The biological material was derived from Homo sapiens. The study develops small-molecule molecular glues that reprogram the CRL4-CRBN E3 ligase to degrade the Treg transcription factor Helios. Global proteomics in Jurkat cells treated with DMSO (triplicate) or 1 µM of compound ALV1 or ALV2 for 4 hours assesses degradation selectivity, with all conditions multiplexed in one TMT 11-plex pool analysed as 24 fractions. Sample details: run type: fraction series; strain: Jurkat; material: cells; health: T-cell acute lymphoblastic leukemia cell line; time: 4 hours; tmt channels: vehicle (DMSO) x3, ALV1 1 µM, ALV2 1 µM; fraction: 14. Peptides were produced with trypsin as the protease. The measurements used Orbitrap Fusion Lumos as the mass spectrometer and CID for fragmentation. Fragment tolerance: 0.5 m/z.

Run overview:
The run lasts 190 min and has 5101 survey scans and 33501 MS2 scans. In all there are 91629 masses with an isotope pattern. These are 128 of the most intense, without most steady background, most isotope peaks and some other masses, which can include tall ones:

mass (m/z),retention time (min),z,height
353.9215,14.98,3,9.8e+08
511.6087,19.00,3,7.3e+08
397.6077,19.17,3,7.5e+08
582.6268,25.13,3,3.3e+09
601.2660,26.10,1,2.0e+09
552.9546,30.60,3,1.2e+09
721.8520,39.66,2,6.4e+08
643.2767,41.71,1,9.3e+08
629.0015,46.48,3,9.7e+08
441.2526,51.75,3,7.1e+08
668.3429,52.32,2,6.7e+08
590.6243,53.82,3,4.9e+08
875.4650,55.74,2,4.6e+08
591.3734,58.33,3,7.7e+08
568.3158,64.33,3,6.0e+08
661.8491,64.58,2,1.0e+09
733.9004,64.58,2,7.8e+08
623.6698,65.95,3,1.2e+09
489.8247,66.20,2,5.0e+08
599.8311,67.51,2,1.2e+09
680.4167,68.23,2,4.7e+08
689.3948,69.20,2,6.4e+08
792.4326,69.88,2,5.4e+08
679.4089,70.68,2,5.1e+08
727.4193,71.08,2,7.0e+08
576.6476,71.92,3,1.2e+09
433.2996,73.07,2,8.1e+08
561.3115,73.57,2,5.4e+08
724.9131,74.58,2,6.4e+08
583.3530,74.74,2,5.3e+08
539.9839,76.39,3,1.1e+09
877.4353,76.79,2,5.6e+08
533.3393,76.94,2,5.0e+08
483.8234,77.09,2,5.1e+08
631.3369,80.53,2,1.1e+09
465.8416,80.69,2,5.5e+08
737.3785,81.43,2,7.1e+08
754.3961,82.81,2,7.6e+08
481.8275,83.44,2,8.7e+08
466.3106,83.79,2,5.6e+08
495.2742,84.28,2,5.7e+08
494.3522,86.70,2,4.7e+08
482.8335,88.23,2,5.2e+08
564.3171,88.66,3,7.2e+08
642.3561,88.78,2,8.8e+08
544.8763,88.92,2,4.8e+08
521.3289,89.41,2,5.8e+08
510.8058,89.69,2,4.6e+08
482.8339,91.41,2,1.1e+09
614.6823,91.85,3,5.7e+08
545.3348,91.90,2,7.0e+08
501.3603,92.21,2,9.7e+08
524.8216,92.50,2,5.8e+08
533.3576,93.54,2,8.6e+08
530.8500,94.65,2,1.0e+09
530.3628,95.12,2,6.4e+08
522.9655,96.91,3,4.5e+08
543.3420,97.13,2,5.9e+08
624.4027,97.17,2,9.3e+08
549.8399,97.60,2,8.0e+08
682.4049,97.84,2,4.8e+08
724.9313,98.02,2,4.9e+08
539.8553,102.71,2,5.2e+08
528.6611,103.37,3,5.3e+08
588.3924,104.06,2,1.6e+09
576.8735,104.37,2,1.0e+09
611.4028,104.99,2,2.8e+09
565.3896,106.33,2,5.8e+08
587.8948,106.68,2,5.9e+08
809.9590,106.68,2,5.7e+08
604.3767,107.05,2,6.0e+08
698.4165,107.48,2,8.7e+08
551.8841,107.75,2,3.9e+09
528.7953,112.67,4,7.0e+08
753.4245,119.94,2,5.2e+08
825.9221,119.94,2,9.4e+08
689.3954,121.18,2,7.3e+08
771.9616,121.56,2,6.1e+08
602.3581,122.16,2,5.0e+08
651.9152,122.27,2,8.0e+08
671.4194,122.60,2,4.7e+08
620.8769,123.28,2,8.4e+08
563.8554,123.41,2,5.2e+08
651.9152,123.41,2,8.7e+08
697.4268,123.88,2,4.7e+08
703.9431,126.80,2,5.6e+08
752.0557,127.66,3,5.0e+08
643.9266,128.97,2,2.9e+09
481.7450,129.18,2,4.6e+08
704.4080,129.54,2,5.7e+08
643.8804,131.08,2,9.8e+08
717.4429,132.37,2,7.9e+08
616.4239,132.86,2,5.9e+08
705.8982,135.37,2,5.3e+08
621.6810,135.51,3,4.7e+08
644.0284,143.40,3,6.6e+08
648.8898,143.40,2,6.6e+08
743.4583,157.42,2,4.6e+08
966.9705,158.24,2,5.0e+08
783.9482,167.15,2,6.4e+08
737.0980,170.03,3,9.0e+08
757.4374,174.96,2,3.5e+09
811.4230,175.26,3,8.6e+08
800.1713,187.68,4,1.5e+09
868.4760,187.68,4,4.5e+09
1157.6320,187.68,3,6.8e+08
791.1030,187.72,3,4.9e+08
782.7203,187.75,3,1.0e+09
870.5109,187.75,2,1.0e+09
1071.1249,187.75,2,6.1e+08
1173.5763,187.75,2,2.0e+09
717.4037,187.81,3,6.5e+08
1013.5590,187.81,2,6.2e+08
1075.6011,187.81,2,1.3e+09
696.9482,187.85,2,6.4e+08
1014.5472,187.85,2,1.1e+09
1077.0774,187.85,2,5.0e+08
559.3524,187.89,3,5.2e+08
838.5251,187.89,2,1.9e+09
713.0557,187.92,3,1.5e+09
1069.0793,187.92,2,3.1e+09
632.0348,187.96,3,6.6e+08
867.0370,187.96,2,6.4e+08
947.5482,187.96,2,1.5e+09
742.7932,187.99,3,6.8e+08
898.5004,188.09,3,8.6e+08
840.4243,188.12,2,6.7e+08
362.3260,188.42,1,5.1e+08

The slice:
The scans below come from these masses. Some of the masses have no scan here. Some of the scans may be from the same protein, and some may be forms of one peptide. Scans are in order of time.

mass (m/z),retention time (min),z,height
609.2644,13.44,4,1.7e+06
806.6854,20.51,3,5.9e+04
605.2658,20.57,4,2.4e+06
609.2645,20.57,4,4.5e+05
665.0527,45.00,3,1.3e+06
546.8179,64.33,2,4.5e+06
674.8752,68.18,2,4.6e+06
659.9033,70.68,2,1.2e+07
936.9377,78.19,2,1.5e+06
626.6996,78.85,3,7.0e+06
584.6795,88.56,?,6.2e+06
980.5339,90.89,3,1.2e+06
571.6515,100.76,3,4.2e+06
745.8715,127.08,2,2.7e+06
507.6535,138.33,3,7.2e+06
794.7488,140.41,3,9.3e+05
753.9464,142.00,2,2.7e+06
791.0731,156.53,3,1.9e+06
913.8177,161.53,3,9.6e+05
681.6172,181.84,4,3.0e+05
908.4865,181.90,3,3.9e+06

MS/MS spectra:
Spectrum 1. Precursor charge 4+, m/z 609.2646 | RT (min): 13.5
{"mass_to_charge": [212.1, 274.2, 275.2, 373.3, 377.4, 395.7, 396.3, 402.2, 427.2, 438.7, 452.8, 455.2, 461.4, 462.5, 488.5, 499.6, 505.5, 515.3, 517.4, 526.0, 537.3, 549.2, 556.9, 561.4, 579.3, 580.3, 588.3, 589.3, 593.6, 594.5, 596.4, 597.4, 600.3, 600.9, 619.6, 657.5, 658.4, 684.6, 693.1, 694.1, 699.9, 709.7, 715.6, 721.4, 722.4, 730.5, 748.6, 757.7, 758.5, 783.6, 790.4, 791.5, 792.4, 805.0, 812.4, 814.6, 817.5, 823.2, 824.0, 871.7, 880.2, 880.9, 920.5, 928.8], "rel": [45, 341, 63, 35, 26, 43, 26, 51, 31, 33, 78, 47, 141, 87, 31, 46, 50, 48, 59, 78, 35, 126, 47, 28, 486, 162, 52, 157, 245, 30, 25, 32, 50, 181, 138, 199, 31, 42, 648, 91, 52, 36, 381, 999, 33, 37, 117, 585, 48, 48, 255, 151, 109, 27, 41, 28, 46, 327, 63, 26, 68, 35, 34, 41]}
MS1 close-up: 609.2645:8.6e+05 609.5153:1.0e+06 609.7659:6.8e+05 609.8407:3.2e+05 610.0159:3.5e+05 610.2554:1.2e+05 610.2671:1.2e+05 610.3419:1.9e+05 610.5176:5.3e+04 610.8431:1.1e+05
Best match: (+229.16)-M(+15.99)SDPNMEANSHYGHNDDVR
Probability: 0.99
Fragment matches:
y2 274.2
y7 812.4
y9 2+ 556.9
y11 2+ 657.5
y12 2+ 693.1
y13 2+ 757.7
y14 2+ 823.2
y14 3+ 549.2
y16 3+ 619.6
b1 377.4
b3 579.3
b5 790.4
b6 2+ 461.4
b11 2+ 730.5
b17 3+ or b11-H2O 2+ 721.4
b3 iso1 580.3
b5 iso1 791.5

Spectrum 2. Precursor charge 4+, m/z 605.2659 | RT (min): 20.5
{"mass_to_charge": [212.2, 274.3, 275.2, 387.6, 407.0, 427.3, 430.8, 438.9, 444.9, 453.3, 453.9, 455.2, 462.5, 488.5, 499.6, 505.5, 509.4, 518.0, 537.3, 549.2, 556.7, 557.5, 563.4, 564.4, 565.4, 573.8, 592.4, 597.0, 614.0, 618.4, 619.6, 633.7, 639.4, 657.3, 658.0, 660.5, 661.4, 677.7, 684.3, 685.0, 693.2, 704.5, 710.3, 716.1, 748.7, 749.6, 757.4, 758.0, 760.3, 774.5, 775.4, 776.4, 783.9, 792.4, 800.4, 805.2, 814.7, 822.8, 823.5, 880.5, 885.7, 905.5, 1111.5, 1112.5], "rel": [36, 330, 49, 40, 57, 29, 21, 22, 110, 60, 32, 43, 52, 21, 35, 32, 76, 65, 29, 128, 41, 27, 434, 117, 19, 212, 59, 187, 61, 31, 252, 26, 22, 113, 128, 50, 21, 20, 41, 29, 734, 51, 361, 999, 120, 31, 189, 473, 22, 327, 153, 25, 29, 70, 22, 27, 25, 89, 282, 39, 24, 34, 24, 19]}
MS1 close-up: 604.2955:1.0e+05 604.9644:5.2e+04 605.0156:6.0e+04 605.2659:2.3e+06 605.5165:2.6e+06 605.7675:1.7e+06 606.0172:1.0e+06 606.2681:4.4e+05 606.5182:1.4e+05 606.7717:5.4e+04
Against scan 1, this peptide measures about 15.99 Da lighter. The peaks in common include scan 1's y2, y9 2+, y11 2+, y12 2+, y14 2+, y14 3+ and y16 3+. Moved by the same mass: that scan's b3 to 563.4, b5 to 774.5.
Best match: (+229.16)-MSDPNMEANSHYGHNDDVR
Probability: 0.99
Fragment matches:
y2 274.3
y5 618.4
y9 1112.5
y9 2+ 556.7
y11 2+ 657.3
y12 2+ 693.2
y14 2+ 822.8
y14 3+ 549.2
y16 3+ 619.6
b3 563.4
b4 660.5
b5 774.5
b6 905.5
b17 3+ 716.1
y13 2+ or b5-NH3 757.4
b3 iso1 564.4
b4 iso1 661.4
b5 iso1 775.4

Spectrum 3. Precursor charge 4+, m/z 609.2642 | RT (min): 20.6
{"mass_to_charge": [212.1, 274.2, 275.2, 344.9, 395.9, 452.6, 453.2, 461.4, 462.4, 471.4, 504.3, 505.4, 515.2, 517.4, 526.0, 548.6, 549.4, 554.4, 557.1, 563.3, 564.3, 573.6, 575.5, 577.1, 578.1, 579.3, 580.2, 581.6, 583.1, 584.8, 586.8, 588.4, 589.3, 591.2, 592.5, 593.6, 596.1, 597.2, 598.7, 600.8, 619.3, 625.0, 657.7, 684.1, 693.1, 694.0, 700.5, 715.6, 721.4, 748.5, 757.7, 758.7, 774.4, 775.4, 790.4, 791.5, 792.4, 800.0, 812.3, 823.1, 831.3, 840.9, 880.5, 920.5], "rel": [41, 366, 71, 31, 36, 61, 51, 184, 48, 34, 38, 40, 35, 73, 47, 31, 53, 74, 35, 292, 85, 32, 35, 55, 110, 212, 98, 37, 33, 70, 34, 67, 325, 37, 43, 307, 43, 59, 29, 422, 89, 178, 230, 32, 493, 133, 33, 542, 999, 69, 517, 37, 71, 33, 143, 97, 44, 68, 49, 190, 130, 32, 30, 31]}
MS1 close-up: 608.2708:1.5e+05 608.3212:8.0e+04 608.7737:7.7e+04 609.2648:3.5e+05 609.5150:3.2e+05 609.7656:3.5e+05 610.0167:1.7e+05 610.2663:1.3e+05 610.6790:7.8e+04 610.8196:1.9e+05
Same precursor as scan 1, but 7 min later. The peaks in common include that scan's b3, b5, b6 2+, y2, y12 2+, y13 2+, y14 2+ and y16 3+.
Best match: (+229.16)-M(+15.99)SDPNMEANSHYGHNDDVR
Probability: 0.80
Next best: (+229.16)-MSDPNM(+15.99)EANSHYGHNDDVR (prob. 0.15)
The doubt is over which residue is modified.
Fragment matches (top candidate):
y2 274.2
y4 504.3
y12 2+ 693.1
y13 2+ 757.7
y14 2+ 823.1
y16 3+ 619.3
b3 579.3
b5 790.4
b6 2+ 461.4
b13-H2O 2+ 831.3
y11 2+ or y17 3+ 657.7
b17 3+ or b11-H2O 2+ 721.4
b3 iso1 580.2

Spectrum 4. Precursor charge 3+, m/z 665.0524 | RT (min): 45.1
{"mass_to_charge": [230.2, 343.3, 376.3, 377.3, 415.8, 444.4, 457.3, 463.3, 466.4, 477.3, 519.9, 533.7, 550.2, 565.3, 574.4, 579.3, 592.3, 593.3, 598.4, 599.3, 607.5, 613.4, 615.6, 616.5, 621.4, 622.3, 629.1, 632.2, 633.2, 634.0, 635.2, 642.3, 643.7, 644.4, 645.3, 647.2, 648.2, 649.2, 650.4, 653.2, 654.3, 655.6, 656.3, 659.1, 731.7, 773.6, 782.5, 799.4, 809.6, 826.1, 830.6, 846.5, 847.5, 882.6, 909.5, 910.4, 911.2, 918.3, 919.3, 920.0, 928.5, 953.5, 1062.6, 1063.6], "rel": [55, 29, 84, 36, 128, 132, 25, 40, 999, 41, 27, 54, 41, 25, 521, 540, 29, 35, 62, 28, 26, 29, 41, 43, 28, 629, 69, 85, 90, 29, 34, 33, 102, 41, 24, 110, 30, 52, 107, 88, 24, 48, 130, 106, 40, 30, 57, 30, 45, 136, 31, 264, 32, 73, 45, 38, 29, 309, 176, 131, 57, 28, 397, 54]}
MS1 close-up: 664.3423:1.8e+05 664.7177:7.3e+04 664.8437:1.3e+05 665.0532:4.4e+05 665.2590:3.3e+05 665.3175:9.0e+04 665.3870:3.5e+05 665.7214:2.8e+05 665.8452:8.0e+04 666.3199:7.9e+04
Best match: (+229.16)-LSTEADTDTPK(+229.16)K(+229.16)
Probability: 0.99
Fragment matches:
y1 376.3
y3 830.6
y4 2+ 466.4
y6 2+ 574.4
y7 2+ 632.2
y10 2+ 782.5
y11 2+ 826.1
b1 343.3
b6 846.5
b8 1062.6
b11 2+ 809.6
y3 2+ or y7-H2O 3+ 415.8
b6 iso1 847.5
b8 iso1 1063.6

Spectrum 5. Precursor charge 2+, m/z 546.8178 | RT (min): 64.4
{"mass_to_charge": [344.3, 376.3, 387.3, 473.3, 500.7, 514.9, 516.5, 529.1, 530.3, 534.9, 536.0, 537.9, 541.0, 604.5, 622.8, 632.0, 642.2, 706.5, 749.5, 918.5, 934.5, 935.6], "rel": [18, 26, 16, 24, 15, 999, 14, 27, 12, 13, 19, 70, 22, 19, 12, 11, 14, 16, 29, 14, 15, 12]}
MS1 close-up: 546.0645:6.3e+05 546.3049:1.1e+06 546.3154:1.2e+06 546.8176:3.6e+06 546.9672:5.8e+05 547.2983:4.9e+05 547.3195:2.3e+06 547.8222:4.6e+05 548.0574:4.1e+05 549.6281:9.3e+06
Best match: (+229.16)-M(+15.99)LSEVLR
Probability: 0.85
Fragment matches:
b2-NH3 473.3
precursor-H2O 2+ 537.9

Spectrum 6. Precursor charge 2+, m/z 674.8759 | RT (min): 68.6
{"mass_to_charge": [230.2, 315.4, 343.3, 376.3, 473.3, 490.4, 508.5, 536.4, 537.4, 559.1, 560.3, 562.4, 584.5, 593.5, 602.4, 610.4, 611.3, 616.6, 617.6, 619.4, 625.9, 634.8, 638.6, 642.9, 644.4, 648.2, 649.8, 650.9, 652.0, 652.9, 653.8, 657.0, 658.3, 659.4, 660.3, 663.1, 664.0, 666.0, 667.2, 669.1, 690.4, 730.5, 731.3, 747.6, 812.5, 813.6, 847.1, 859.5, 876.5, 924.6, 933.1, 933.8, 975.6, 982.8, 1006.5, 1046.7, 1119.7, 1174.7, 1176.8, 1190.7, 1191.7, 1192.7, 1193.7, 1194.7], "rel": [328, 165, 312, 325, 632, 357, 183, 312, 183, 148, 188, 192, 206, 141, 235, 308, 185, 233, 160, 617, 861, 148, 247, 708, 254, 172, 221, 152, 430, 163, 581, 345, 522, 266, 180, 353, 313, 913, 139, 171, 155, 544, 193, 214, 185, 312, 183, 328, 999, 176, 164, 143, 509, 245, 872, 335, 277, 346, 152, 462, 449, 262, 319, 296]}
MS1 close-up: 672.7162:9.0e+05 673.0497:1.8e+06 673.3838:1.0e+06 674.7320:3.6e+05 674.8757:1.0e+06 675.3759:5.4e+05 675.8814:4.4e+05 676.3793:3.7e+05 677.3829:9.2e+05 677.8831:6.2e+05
Best match: (+229.16)-LFEQEVAQR
Probability: 0.99
Fragment matches:
y4 473.3
y5 602.4
y6 730.5
y7 859.5
y8 1006.5
b1 343.3
b2 490.4
b3 619.4
b4 747.6
b5 876.5
b6 975.6
b7 1046.7
b8 1174.7
a1 315.4
precursor-H2O 2+ 666.0
y6 iso1 731.3

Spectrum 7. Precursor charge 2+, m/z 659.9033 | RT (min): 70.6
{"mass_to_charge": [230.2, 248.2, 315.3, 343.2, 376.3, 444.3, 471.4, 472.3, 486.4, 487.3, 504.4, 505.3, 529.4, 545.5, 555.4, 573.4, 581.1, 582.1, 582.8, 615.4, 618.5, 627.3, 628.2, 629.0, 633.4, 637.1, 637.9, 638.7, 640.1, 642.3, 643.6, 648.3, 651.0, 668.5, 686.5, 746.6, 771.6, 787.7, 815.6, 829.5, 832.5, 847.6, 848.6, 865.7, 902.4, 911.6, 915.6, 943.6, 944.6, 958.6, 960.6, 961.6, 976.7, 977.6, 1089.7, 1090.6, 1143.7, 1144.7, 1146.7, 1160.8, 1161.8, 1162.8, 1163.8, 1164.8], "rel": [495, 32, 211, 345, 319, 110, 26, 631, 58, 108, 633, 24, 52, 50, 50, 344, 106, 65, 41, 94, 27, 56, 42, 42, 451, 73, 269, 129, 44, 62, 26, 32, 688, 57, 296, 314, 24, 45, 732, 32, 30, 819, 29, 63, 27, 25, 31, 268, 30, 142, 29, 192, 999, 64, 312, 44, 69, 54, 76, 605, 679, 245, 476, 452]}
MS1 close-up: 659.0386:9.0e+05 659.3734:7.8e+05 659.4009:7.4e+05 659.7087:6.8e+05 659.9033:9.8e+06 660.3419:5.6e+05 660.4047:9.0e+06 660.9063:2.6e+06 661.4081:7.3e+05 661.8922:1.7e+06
Best match: (+229.16)-IETLEQK(+229.16)
Probability: 0.99
Fragment matches:
y1 376.3
y2 504.4
y3 633.4
y4 746.6
y5 847.6
y6 976.7
b1 343.2
b2 472.3
b3 573.4
b4 686.5
b5 815.6
b6 943.6
y2-H2O 486.4
y2-NH3 487.3
y3-H2O 615.4
y5-H2O 829.5
y6-H2O 958.6
b3-H2O 555.4
b4-H2O 668.5
a1 315.3
a2 444.3
a3 545.5
a6 915.6
precursor-H2O 2+ 651.0
y2 iso1 505.3
y5 iso1 848.6
b6 iso1 944.6
y6 iso1 977.6

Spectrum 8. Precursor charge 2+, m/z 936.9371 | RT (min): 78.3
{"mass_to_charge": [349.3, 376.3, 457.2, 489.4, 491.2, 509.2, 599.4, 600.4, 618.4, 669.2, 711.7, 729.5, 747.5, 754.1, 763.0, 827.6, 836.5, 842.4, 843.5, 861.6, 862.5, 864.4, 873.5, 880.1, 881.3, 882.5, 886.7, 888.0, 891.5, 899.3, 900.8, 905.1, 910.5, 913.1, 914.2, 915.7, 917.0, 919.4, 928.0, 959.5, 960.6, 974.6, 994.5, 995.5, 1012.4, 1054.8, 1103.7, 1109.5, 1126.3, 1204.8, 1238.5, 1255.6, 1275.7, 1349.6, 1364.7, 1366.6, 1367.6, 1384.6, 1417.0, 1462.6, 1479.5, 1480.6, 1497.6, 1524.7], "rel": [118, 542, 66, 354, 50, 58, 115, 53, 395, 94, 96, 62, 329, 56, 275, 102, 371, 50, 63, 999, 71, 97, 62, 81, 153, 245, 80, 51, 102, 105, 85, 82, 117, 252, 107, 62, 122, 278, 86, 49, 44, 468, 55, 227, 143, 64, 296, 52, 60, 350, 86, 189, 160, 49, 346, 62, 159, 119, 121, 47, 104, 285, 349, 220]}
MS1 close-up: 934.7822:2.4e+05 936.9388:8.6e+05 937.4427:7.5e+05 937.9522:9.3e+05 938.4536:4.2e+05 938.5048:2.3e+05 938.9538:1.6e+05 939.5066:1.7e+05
Best match: NSFC(+57.02)C(+57.02)TELNEEIK(+229.16)
Probability: 0.99
Fragment matches:
y1 376.3
y2 489.4
y3 618.4
y4 747.5
y5 861.6
y6 974.6
y7 1103.7
y8 1204.8
y9 1364.7
y10 1524.7
y10 2+ 763.0
y11 2+ 836.5
y12 2+ 880.1
b3 349.3
b4 509.2
b5 669.2
b7 899.3
b8 1012.4
b10 1255.6
b11 1384.6
b12 1497.6
y4-H2O 729.5
y5-H2O 843.5
y10-H2O 2+ 754.1
y11-H2O 2+ 827.6
b4-H2O 491.2
b7-H2O 881.3
b8-H2O 994.5
b8-NH3 995.5
b9-NH3 1109.5
b10-NH3 1238.5
b11-H2O 1366.6
b11-NH3 1367.6
b12-H2O 1479.5
b12-NH3 1480.6
precursor-H2O 2+ 928.0
y5 iso1 862.5

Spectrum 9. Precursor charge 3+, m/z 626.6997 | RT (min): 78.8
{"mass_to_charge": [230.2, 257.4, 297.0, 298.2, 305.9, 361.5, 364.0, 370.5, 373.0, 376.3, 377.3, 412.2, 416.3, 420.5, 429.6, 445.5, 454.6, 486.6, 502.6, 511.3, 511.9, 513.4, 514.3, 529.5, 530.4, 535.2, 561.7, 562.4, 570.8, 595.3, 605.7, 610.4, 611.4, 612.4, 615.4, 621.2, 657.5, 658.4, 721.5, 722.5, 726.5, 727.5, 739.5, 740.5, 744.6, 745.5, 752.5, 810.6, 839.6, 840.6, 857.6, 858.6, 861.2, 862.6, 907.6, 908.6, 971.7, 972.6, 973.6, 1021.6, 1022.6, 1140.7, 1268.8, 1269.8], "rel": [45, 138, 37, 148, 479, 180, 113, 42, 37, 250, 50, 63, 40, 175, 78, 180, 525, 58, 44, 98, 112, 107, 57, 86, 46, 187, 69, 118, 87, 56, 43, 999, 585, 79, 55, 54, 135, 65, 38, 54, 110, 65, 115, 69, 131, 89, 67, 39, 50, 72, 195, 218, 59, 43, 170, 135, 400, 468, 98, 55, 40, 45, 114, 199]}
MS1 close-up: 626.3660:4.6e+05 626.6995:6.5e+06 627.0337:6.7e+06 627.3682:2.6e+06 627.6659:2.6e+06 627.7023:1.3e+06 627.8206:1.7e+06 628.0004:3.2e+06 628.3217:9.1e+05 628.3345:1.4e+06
Best match: (+229.16)-SVLQSINPAEPHK(+229.16)
Probability: 0.99
Fragment matches:
y1 376.3
y2 513.4
y2 2+ 257.4
y3 610.4
y3 2+ 305.9
y4 739.5
y4 2+ 370.5
y5 810.6
y6 907.6
y6 2+ 454.6
y7 1021.6
b2 416.3
b3 529.5
b4 657.5
b5 744.6
b6 857.6
b6 2+ 429.6
b7 971.7
b8 2+ 535.2
b9 2+ 570.8
b10 1268.8
y4-H2O 721.5
y4-NH3 722.5
y6-H2O 2+ 445.5
b5-H2O 726.5
b6-H2O 839.6
b6-NH3 840.6
b6-H2O 2+ 420.5
y7 2+ or b3-H2O 511.3
y1 iso1 377.3
b4 iso1 658.4
y4 iso1 740.5
y7 iso1 1022.6

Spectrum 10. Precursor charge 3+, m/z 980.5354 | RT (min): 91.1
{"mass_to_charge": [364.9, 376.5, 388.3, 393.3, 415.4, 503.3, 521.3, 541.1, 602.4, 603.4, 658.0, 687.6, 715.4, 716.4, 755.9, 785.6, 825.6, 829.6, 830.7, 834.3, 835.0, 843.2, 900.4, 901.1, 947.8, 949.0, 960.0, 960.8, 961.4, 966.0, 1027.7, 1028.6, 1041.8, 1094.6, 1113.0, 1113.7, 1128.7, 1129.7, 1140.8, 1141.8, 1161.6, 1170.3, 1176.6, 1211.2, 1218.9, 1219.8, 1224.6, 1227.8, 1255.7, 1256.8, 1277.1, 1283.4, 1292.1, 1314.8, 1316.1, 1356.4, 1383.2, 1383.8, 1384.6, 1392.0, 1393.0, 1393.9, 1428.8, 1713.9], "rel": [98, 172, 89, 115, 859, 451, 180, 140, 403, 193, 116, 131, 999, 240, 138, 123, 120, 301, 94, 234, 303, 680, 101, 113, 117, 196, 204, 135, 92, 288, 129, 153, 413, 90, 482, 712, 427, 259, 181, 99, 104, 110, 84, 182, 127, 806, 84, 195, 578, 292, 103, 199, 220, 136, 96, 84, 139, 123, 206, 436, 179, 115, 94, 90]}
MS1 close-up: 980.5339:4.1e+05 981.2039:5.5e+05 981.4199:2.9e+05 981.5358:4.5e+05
Best match: (+229.16)-GTDVLPSQIDQQNSVSPDTPVRK(+229.16)
Probability: 0.99
Fragment matches:
y1 376.5
y4 2+ 364.9
y5 829.6
y5 2+ 415.4
y7 1041.8
y8 1128.7
y9 1227.8
y10 1314.8
y10 2+ 658.0
y11 1428.8
y13 2+ 843.2
y18 2+ 1113.0
y21 2+ 1277.1
b2 388.3
b3 503.3
b4 602.4
b5 715.4
b8 1027.7
b9 1140.8
b10 1255.7
b11 1383.8
b4 iso1 603.4
b5 iso1 716.4
y5 iso1 830.7
y8 iso1 1129.7
b9 iso1 1141.8
b10 iso1 1256.8

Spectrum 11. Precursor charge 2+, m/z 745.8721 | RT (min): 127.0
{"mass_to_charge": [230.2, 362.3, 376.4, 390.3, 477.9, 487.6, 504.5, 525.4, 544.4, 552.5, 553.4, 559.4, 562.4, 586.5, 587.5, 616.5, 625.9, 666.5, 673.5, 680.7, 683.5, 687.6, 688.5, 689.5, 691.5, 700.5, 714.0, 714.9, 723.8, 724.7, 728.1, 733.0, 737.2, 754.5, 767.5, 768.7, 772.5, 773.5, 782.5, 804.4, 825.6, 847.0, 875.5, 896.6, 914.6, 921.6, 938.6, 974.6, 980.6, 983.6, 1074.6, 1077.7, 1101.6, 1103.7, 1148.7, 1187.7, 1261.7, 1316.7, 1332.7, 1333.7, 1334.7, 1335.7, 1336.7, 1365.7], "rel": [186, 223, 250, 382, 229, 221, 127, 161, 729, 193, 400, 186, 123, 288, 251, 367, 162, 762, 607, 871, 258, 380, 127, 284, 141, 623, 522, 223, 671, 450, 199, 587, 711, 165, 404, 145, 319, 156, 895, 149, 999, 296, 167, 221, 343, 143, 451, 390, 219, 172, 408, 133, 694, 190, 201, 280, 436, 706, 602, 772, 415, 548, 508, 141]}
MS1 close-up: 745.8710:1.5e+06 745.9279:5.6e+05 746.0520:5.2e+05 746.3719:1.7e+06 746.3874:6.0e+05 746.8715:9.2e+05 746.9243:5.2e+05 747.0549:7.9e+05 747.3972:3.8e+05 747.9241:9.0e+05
Best match: (+229.16)-C(+57.02)YITFC(+57.02)LER
Probability: 0.99
Fragment matches:
y6 825.6
y7 938.6
y8 1101.6
b1 390.3
b2 553.4
b3 666.5
b4 767.5
b5 914.6
b6 1074.6
b7 1187.7
b8 1316.7
y4-H2O 559.4
y7-NH3 921.6
b5-H2O 896.6
a1 362.3
a2 525.4
precursor-H2O 2+ 737.2
b4 iso1 768.7

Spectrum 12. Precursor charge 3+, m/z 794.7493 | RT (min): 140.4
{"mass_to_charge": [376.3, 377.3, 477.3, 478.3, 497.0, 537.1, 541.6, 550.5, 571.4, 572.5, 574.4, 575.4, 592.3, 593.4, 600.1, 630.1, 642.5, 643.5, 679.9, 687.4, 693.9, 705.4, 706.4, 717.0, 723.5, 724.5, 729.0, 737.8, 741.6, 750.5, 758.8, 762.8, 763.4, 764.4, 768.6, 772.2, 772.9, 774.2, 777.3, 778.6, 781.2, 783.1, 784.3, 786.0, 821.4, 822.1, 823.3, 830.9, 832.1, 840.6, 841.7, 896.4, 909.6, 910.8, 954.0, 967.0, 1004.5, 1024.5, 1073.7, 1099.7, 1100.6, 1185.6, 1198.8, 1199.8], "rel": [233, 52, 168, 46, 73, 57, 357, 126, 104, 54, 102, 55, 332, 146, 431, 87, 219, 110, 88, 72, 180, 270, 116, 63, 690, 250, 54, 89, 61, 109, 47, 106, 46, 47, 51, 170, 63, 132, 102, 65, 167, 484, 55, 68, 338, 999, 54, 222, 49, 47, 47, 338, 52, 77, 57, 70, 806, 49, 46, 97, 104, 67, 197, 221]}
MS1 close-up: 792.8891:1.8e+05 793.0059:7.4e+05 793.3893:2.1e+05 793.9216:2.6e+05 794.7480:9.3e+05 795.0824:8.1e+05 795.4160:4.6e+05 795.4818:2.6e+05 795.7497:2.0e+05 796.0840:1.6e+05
Best match: (+229.16)-LEVAPTSTAVC(+57.02)DSVMDTK(+229.16)
Probability: 0.99
Fragment matches:
y1 376.3
y2 477.3
y3 592.3
y4 723.5
y7 1024.5
b3 571.4
b6 840.6
b9 1099.7
b9 2+ 550.5
b10 1198.8
b10 2+ 600.1
b11 2+ 679.9
b12 2+ 737.8
b13 2+ 781.2
b14 2+ 830.9
b15 2+ 896.4
y3-H2O 574.4
y4-H2O 705.4
b9-H2O 2+ 541.6
b14-H2O 2+ 821.4
b4 or y9 2+ 642.5
y12 2+ or b13-H2O 2+ 772.2
y1 iso1 377.3
y2 iso1 478.3
y3 iso1 593.4
y4-H2O iso1 706.4
y4 iso1 724.5

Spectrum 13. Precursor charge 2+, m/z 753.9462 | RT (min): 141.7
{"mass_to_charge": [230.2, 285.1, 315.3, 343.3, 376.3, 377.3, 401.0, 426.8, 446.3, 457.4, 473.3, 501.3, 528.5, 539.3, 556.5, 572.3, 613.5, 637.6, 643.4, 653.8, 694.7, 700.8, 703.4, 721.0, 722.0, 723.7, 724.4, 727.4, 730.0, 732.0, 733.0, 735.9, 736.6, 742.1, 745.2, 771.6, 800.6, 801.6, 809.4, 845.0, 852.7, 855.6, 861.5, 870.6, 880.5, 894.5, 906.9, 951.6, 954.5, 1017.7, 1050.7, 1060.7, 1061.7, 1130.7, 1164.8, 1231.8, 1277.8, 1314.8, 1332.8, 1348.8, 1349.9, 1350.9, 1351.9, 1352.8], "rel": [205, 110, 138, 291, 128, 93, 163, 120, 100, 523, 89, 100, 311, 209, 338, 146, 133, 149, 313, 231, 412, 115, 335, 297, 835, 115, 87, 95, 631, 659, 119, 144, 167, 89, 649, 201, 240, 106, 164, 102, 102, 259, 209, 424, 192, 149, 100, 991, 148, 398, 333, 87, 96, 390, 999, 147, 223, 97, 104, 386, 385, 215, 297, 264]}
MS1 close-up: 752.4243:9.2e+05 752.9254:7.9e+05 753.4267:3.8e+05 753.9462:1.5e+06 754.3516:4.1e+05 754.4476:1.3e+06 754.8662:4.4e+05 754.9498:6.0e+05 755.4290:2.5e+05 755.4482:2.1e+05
Best match: (+229.16)-LNVGGTVFLTTR
Probability: 0.99
Fragment matches:
y3 377.3
y5 637.6
y6 736.6
y8 894.5
y9 951.6
y10 1050.7
y11 1164.8
b1 343.3
b2 457.4
b3 556.5
b4 613.5
b6 771.6
b7 870.6
b8 1017.7
b9 1130.7
b10 1231.8
b11 1332.8
y4-NH3 473.3
b3-NH3 539.3
b7-H2O 852.7
b11-H2O 1314.8
a1 315.3
a3 528.5
precursor-H2O 2+ 745.2

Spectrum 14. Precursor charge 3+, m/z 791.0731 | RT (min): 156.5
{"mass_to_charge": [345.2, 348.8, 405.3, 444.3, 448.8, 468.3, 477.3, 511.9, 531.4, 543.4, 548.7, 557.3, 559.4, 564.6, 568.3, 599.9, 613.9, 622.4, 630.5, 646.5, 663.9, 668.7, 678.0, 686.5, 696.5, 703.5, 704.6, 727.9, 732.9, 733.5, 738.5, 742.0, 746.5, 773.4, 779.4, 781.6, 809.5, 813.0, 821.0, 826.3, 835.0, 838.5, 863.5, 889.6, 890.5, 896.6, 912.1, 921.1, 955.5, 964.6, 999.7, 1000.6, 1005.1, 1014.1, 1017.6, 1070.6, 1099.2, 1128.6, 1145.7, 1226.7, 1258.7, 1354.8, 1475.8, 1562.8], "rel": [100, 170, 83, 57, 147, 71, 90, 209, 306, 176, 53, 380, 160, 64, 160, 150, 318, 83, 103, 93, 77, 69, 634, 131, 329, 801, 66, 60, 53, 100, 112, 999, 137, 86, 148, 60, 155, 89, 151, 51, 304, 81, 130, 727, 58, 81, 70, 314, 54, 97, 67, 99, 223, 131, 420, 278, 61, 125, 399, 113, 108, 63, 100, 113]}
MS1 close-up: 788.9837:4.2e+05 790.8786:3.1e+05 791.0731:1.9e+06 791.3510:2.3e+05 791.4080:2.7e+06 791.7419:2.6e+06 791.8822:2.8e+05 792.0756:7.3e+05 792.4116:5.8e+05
Best match: (+229.16)-VTEHLSGC(+57.02)IQQWGDSVLGR
Probability: 0.99
Fragment matches:
y3 345.2
y4 444.3
y5 531.4
y6 646.5
y7 703.5
y8 889.6
y9 1017.6
y10 1145.7
y11 1258.7
y13 1475.8
y13 2+ 738.5
y14 1562.8
y15 2+ 838.5
b3 559.4
b4 696.5
b4 2+ 348.8
b5 809.5
b5 2+ 405.3
b6 896.6
b6 2+ 448.8
b7 2+ 477.3
b8 2+ 557.3
b9 1226.7
b9 2+ 613.9
b10 1354.8
b10 2+ 678.0
b11 2+ 742.0
b12 2+ 835.0
b13 2+ 863.5
b14 2+ 921.1
b15 2+ 964.6
b16 2+ 1014.1
b17 2+ 1070.6
b18 2+ 1099.2
y7-NH3 686.5
y9-H2O 999.7
y9-NH3 1000.6
y10-NH3 1128.6
y10-H2O 2+ 564.6
b14-H2O 2+ 912.1
b15-H2O 2+ 955.5
b16-H2O 2+ 1005.1
a5 781.6
y7 iso1 704.6
y8 iso1 890.5

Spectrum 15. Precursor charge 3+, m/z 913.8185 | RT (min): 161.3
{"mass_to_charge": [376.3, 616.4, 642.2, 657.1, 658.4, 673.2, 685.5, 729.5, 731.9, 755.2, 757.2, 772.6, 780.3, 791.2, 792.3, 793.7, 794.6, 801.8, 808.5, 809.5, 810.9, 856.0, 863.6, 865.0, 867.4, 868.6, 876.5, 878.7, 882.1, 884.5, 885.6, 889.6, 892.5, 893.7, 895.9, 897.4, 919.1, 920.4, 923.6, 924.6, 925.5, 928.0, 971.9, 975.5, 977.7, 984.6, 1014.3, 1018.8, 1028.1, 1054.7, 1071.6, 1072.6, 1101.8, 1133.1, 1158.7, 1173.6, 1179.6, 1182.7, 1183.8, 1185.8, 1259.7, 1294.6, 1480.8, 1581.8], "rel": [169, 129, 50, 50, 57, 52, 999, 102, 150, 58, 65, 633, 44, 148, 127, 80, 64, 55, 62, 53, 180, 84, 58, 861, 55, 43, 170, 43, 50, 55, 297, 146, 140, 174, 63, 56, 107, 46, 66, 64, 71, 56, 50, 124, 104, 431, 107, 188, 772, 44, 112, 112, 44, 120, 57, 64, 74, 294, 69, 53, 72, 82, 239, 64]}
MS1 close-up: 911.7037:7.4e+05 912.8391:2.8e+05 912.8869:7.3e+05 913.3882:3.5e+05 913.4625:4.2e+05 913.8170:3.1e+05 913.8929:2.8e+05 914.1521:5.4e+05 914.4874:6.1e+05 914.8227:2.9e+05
Best match: (+229.16)-TDAVLM(+15.99)TSDDSVTGSELSPLVK(+229.16)
Probability: 0.99
Fragment matches:
y1 376.3
y4 685.5
y5 772.6
y6 885.6
y8 1101.8
y9 1158.7
y10 1259.7
y15 2+ 882.1
b4 616.4
b5 729.5
b6 876.5
b7 977.7
b9 1179.6
b10 1294.6
b12 1480.8
b13 1581.8
b13 2+ 791.2
b15 2+ 863.6
b16 2+ 928.0
b17 2+ 984.6
b18 2+ 1028.1
b20 2+ 1133.1
b21 2+ 1182.7
y16-H2O 2+ 923.6
b12-H2O 2+ 731.9
b14-H2O 2+ 810.9
b16-H2O 2+ 919.1
b17-H2O 2+ 975.5
b21-H2O 2+ 1173.6

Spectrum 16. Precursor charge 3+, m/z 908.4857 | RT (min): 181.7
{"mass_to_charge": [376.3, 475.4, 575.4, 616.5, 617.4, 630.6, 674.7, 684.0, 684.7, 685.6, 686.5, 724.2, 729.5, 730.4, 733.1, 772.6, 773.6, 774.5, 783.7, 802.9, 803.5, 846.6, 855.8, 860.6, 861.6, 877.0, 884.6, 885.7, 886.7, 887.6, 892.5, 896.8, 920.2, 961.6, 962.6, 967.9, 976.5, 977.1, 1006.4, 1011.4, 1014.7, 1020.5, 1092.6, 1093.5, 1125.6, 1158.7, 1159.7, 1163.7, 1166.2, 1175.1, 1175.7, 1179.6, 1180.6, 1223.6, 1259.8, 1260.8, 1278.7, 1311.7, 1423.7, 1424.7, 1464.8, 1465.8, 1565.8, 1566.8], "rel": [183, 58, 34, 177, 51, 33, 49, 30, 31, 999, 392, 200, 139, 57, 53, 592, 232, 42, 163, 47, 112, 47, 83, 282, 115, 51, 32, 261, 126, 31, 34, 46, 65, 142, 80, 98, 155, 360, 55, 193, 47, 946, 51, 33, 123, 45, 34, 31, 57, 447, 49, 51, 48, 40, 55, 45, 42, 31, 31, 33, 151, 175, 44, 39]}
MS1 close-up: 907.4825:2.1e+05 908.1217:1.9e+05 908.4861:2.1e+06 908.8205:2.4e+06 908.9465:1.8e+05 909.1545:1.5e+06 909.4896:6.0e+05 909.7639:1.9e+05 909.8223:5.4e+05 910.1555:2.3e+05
Compared with scan 15, this peptide measures about 16.00 Da lighter. Recurring here: that scan's b4, b5, y1, y4, y5, y6, y9 and y10. Moved by the same mass: scan 15's b6 to 860.6, b7 to 961.6, b9 to 1163.7, b10 to 1278.7, b12 to 1464.8.
Best match: (+229.16)-TDAVLMTSDDSVTGSELSPLVK(+229.16)
Probability: 0.99
Fragment matches:
y1 376.3
y2 475.4
y4 685.6
y5 772.6
y6 885.7
y7 1014.7
y9 1158.7
y10 1259.8
y10 2+ 630.6
b4 616.5
b5 729.5
b6 860.6
b7 961.6
b9 1163.7
b10 1278.7
b12 1464.8
b12 2+ 733.1
b13 1565.8
b13 2+ 783.7
b15 2+ 855.8
b16 2+ 920.2
b17 2+ 976.5
b21 2+ 1175.1
b15-H2O 2+ 846.6
b4 iso1 617.4
y4 iso1 686.5
b5 iso1 730.4
y5 iso1 773.6
b6 iso1 861.6
y6 iso1 886.7
b7 iso1 962.6
y9 iso1 1159.7
y10 iso1 1260.8
b13 iso1 1566.8

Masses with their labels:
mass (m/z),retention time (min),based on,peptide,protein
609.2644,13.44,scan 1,(+229.16)-M(+15.99)SDPNMEANSHYGHNDDVR,PECAM1
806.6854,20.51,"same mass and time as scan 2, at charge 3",(+229.16)-MSDPNMEANSHYGHNDDVR,PECAM1
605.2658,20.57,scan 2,(+229.16)-MSDPNMEANSHYGHNDDVR,PECAM1
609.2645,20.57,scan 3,(+229.16)-M(+15.99)SDPNMEANSHYGHNDDVR (site uncertain),PECAM1
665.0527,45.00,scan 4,(+229.16)-LSTEADTDTPK(+229.16)K(+229.16),SETD2
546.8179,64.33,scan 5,(+229.16)-M(+15.99)LSEVLR,PECAM1
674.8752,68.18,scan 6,(+229.16)-LFEQEVAQR,SETD2
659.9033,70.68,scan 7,(+229.16)-IETLEQK(+229.16),SETD2
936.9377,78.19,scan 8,NSFC(+57.02)C(+57.02)TELNEEIK(+229.16),SETD2
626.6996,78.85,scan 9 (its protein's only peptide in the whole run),(+229.16)-SVLQSINPAEPHK(+229.16),SEMA7A (rests on one peptide)
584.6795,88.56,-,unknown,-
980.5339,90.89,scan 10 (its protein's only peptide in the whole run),(+229.16)-GTDVLPSQIDQQNSVSPDTPVRK(+229.16),LRIF1 (rests on one peptide)
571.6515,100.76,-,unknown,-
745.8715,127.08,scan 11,(+229.16)-C(+57.02)YITFC(+57.02)LER,UTP6
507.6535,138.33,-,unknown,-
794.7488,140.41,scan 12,(+229.16)-LEVAPTSTAVC(+57.02)DSVMDTK(+229.16),CEP350
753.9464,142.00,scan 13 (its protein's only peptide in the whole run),(+229.16)-LNVGGTVFLTTR,KCTD17 (rests on one peptide)
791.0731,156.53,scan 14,(+229.16)-VTEHLSGC(+57.02)IQQWGDSVLGR,INTS1
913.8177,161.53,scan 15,(+229.16)-TDAVLM(+15.99)TSDDSVTGSELSPLVK(+229.16),SETD2
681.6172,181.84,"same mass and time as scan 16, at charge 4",(+229.16)-TDAVLMTSDDSVTGSELSPLVK(+229.16),SETD2
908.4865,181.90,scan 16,(+229.16)-TDAVLMTSDDSVTGSELSPLVK(+229.16),SETD2

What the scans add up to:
- Scans 1, 2, 3 and 5: 2 peptides of Platelet endothelial cell adhesion molecule (PECAM1, P16284). These scans cover residues 487-493 and 652-670 of its 738 residues.
- Scans 4, 6, 7, 8, 15 and 16: 5 peptides of Histone-lysine N-methyltransferase SETD2 (SETD2, Q9BYW2). These scans cover residues 571-583, 691-712, 1745-1751, 1864-1875 and 2124-2132 of its 2564 residues.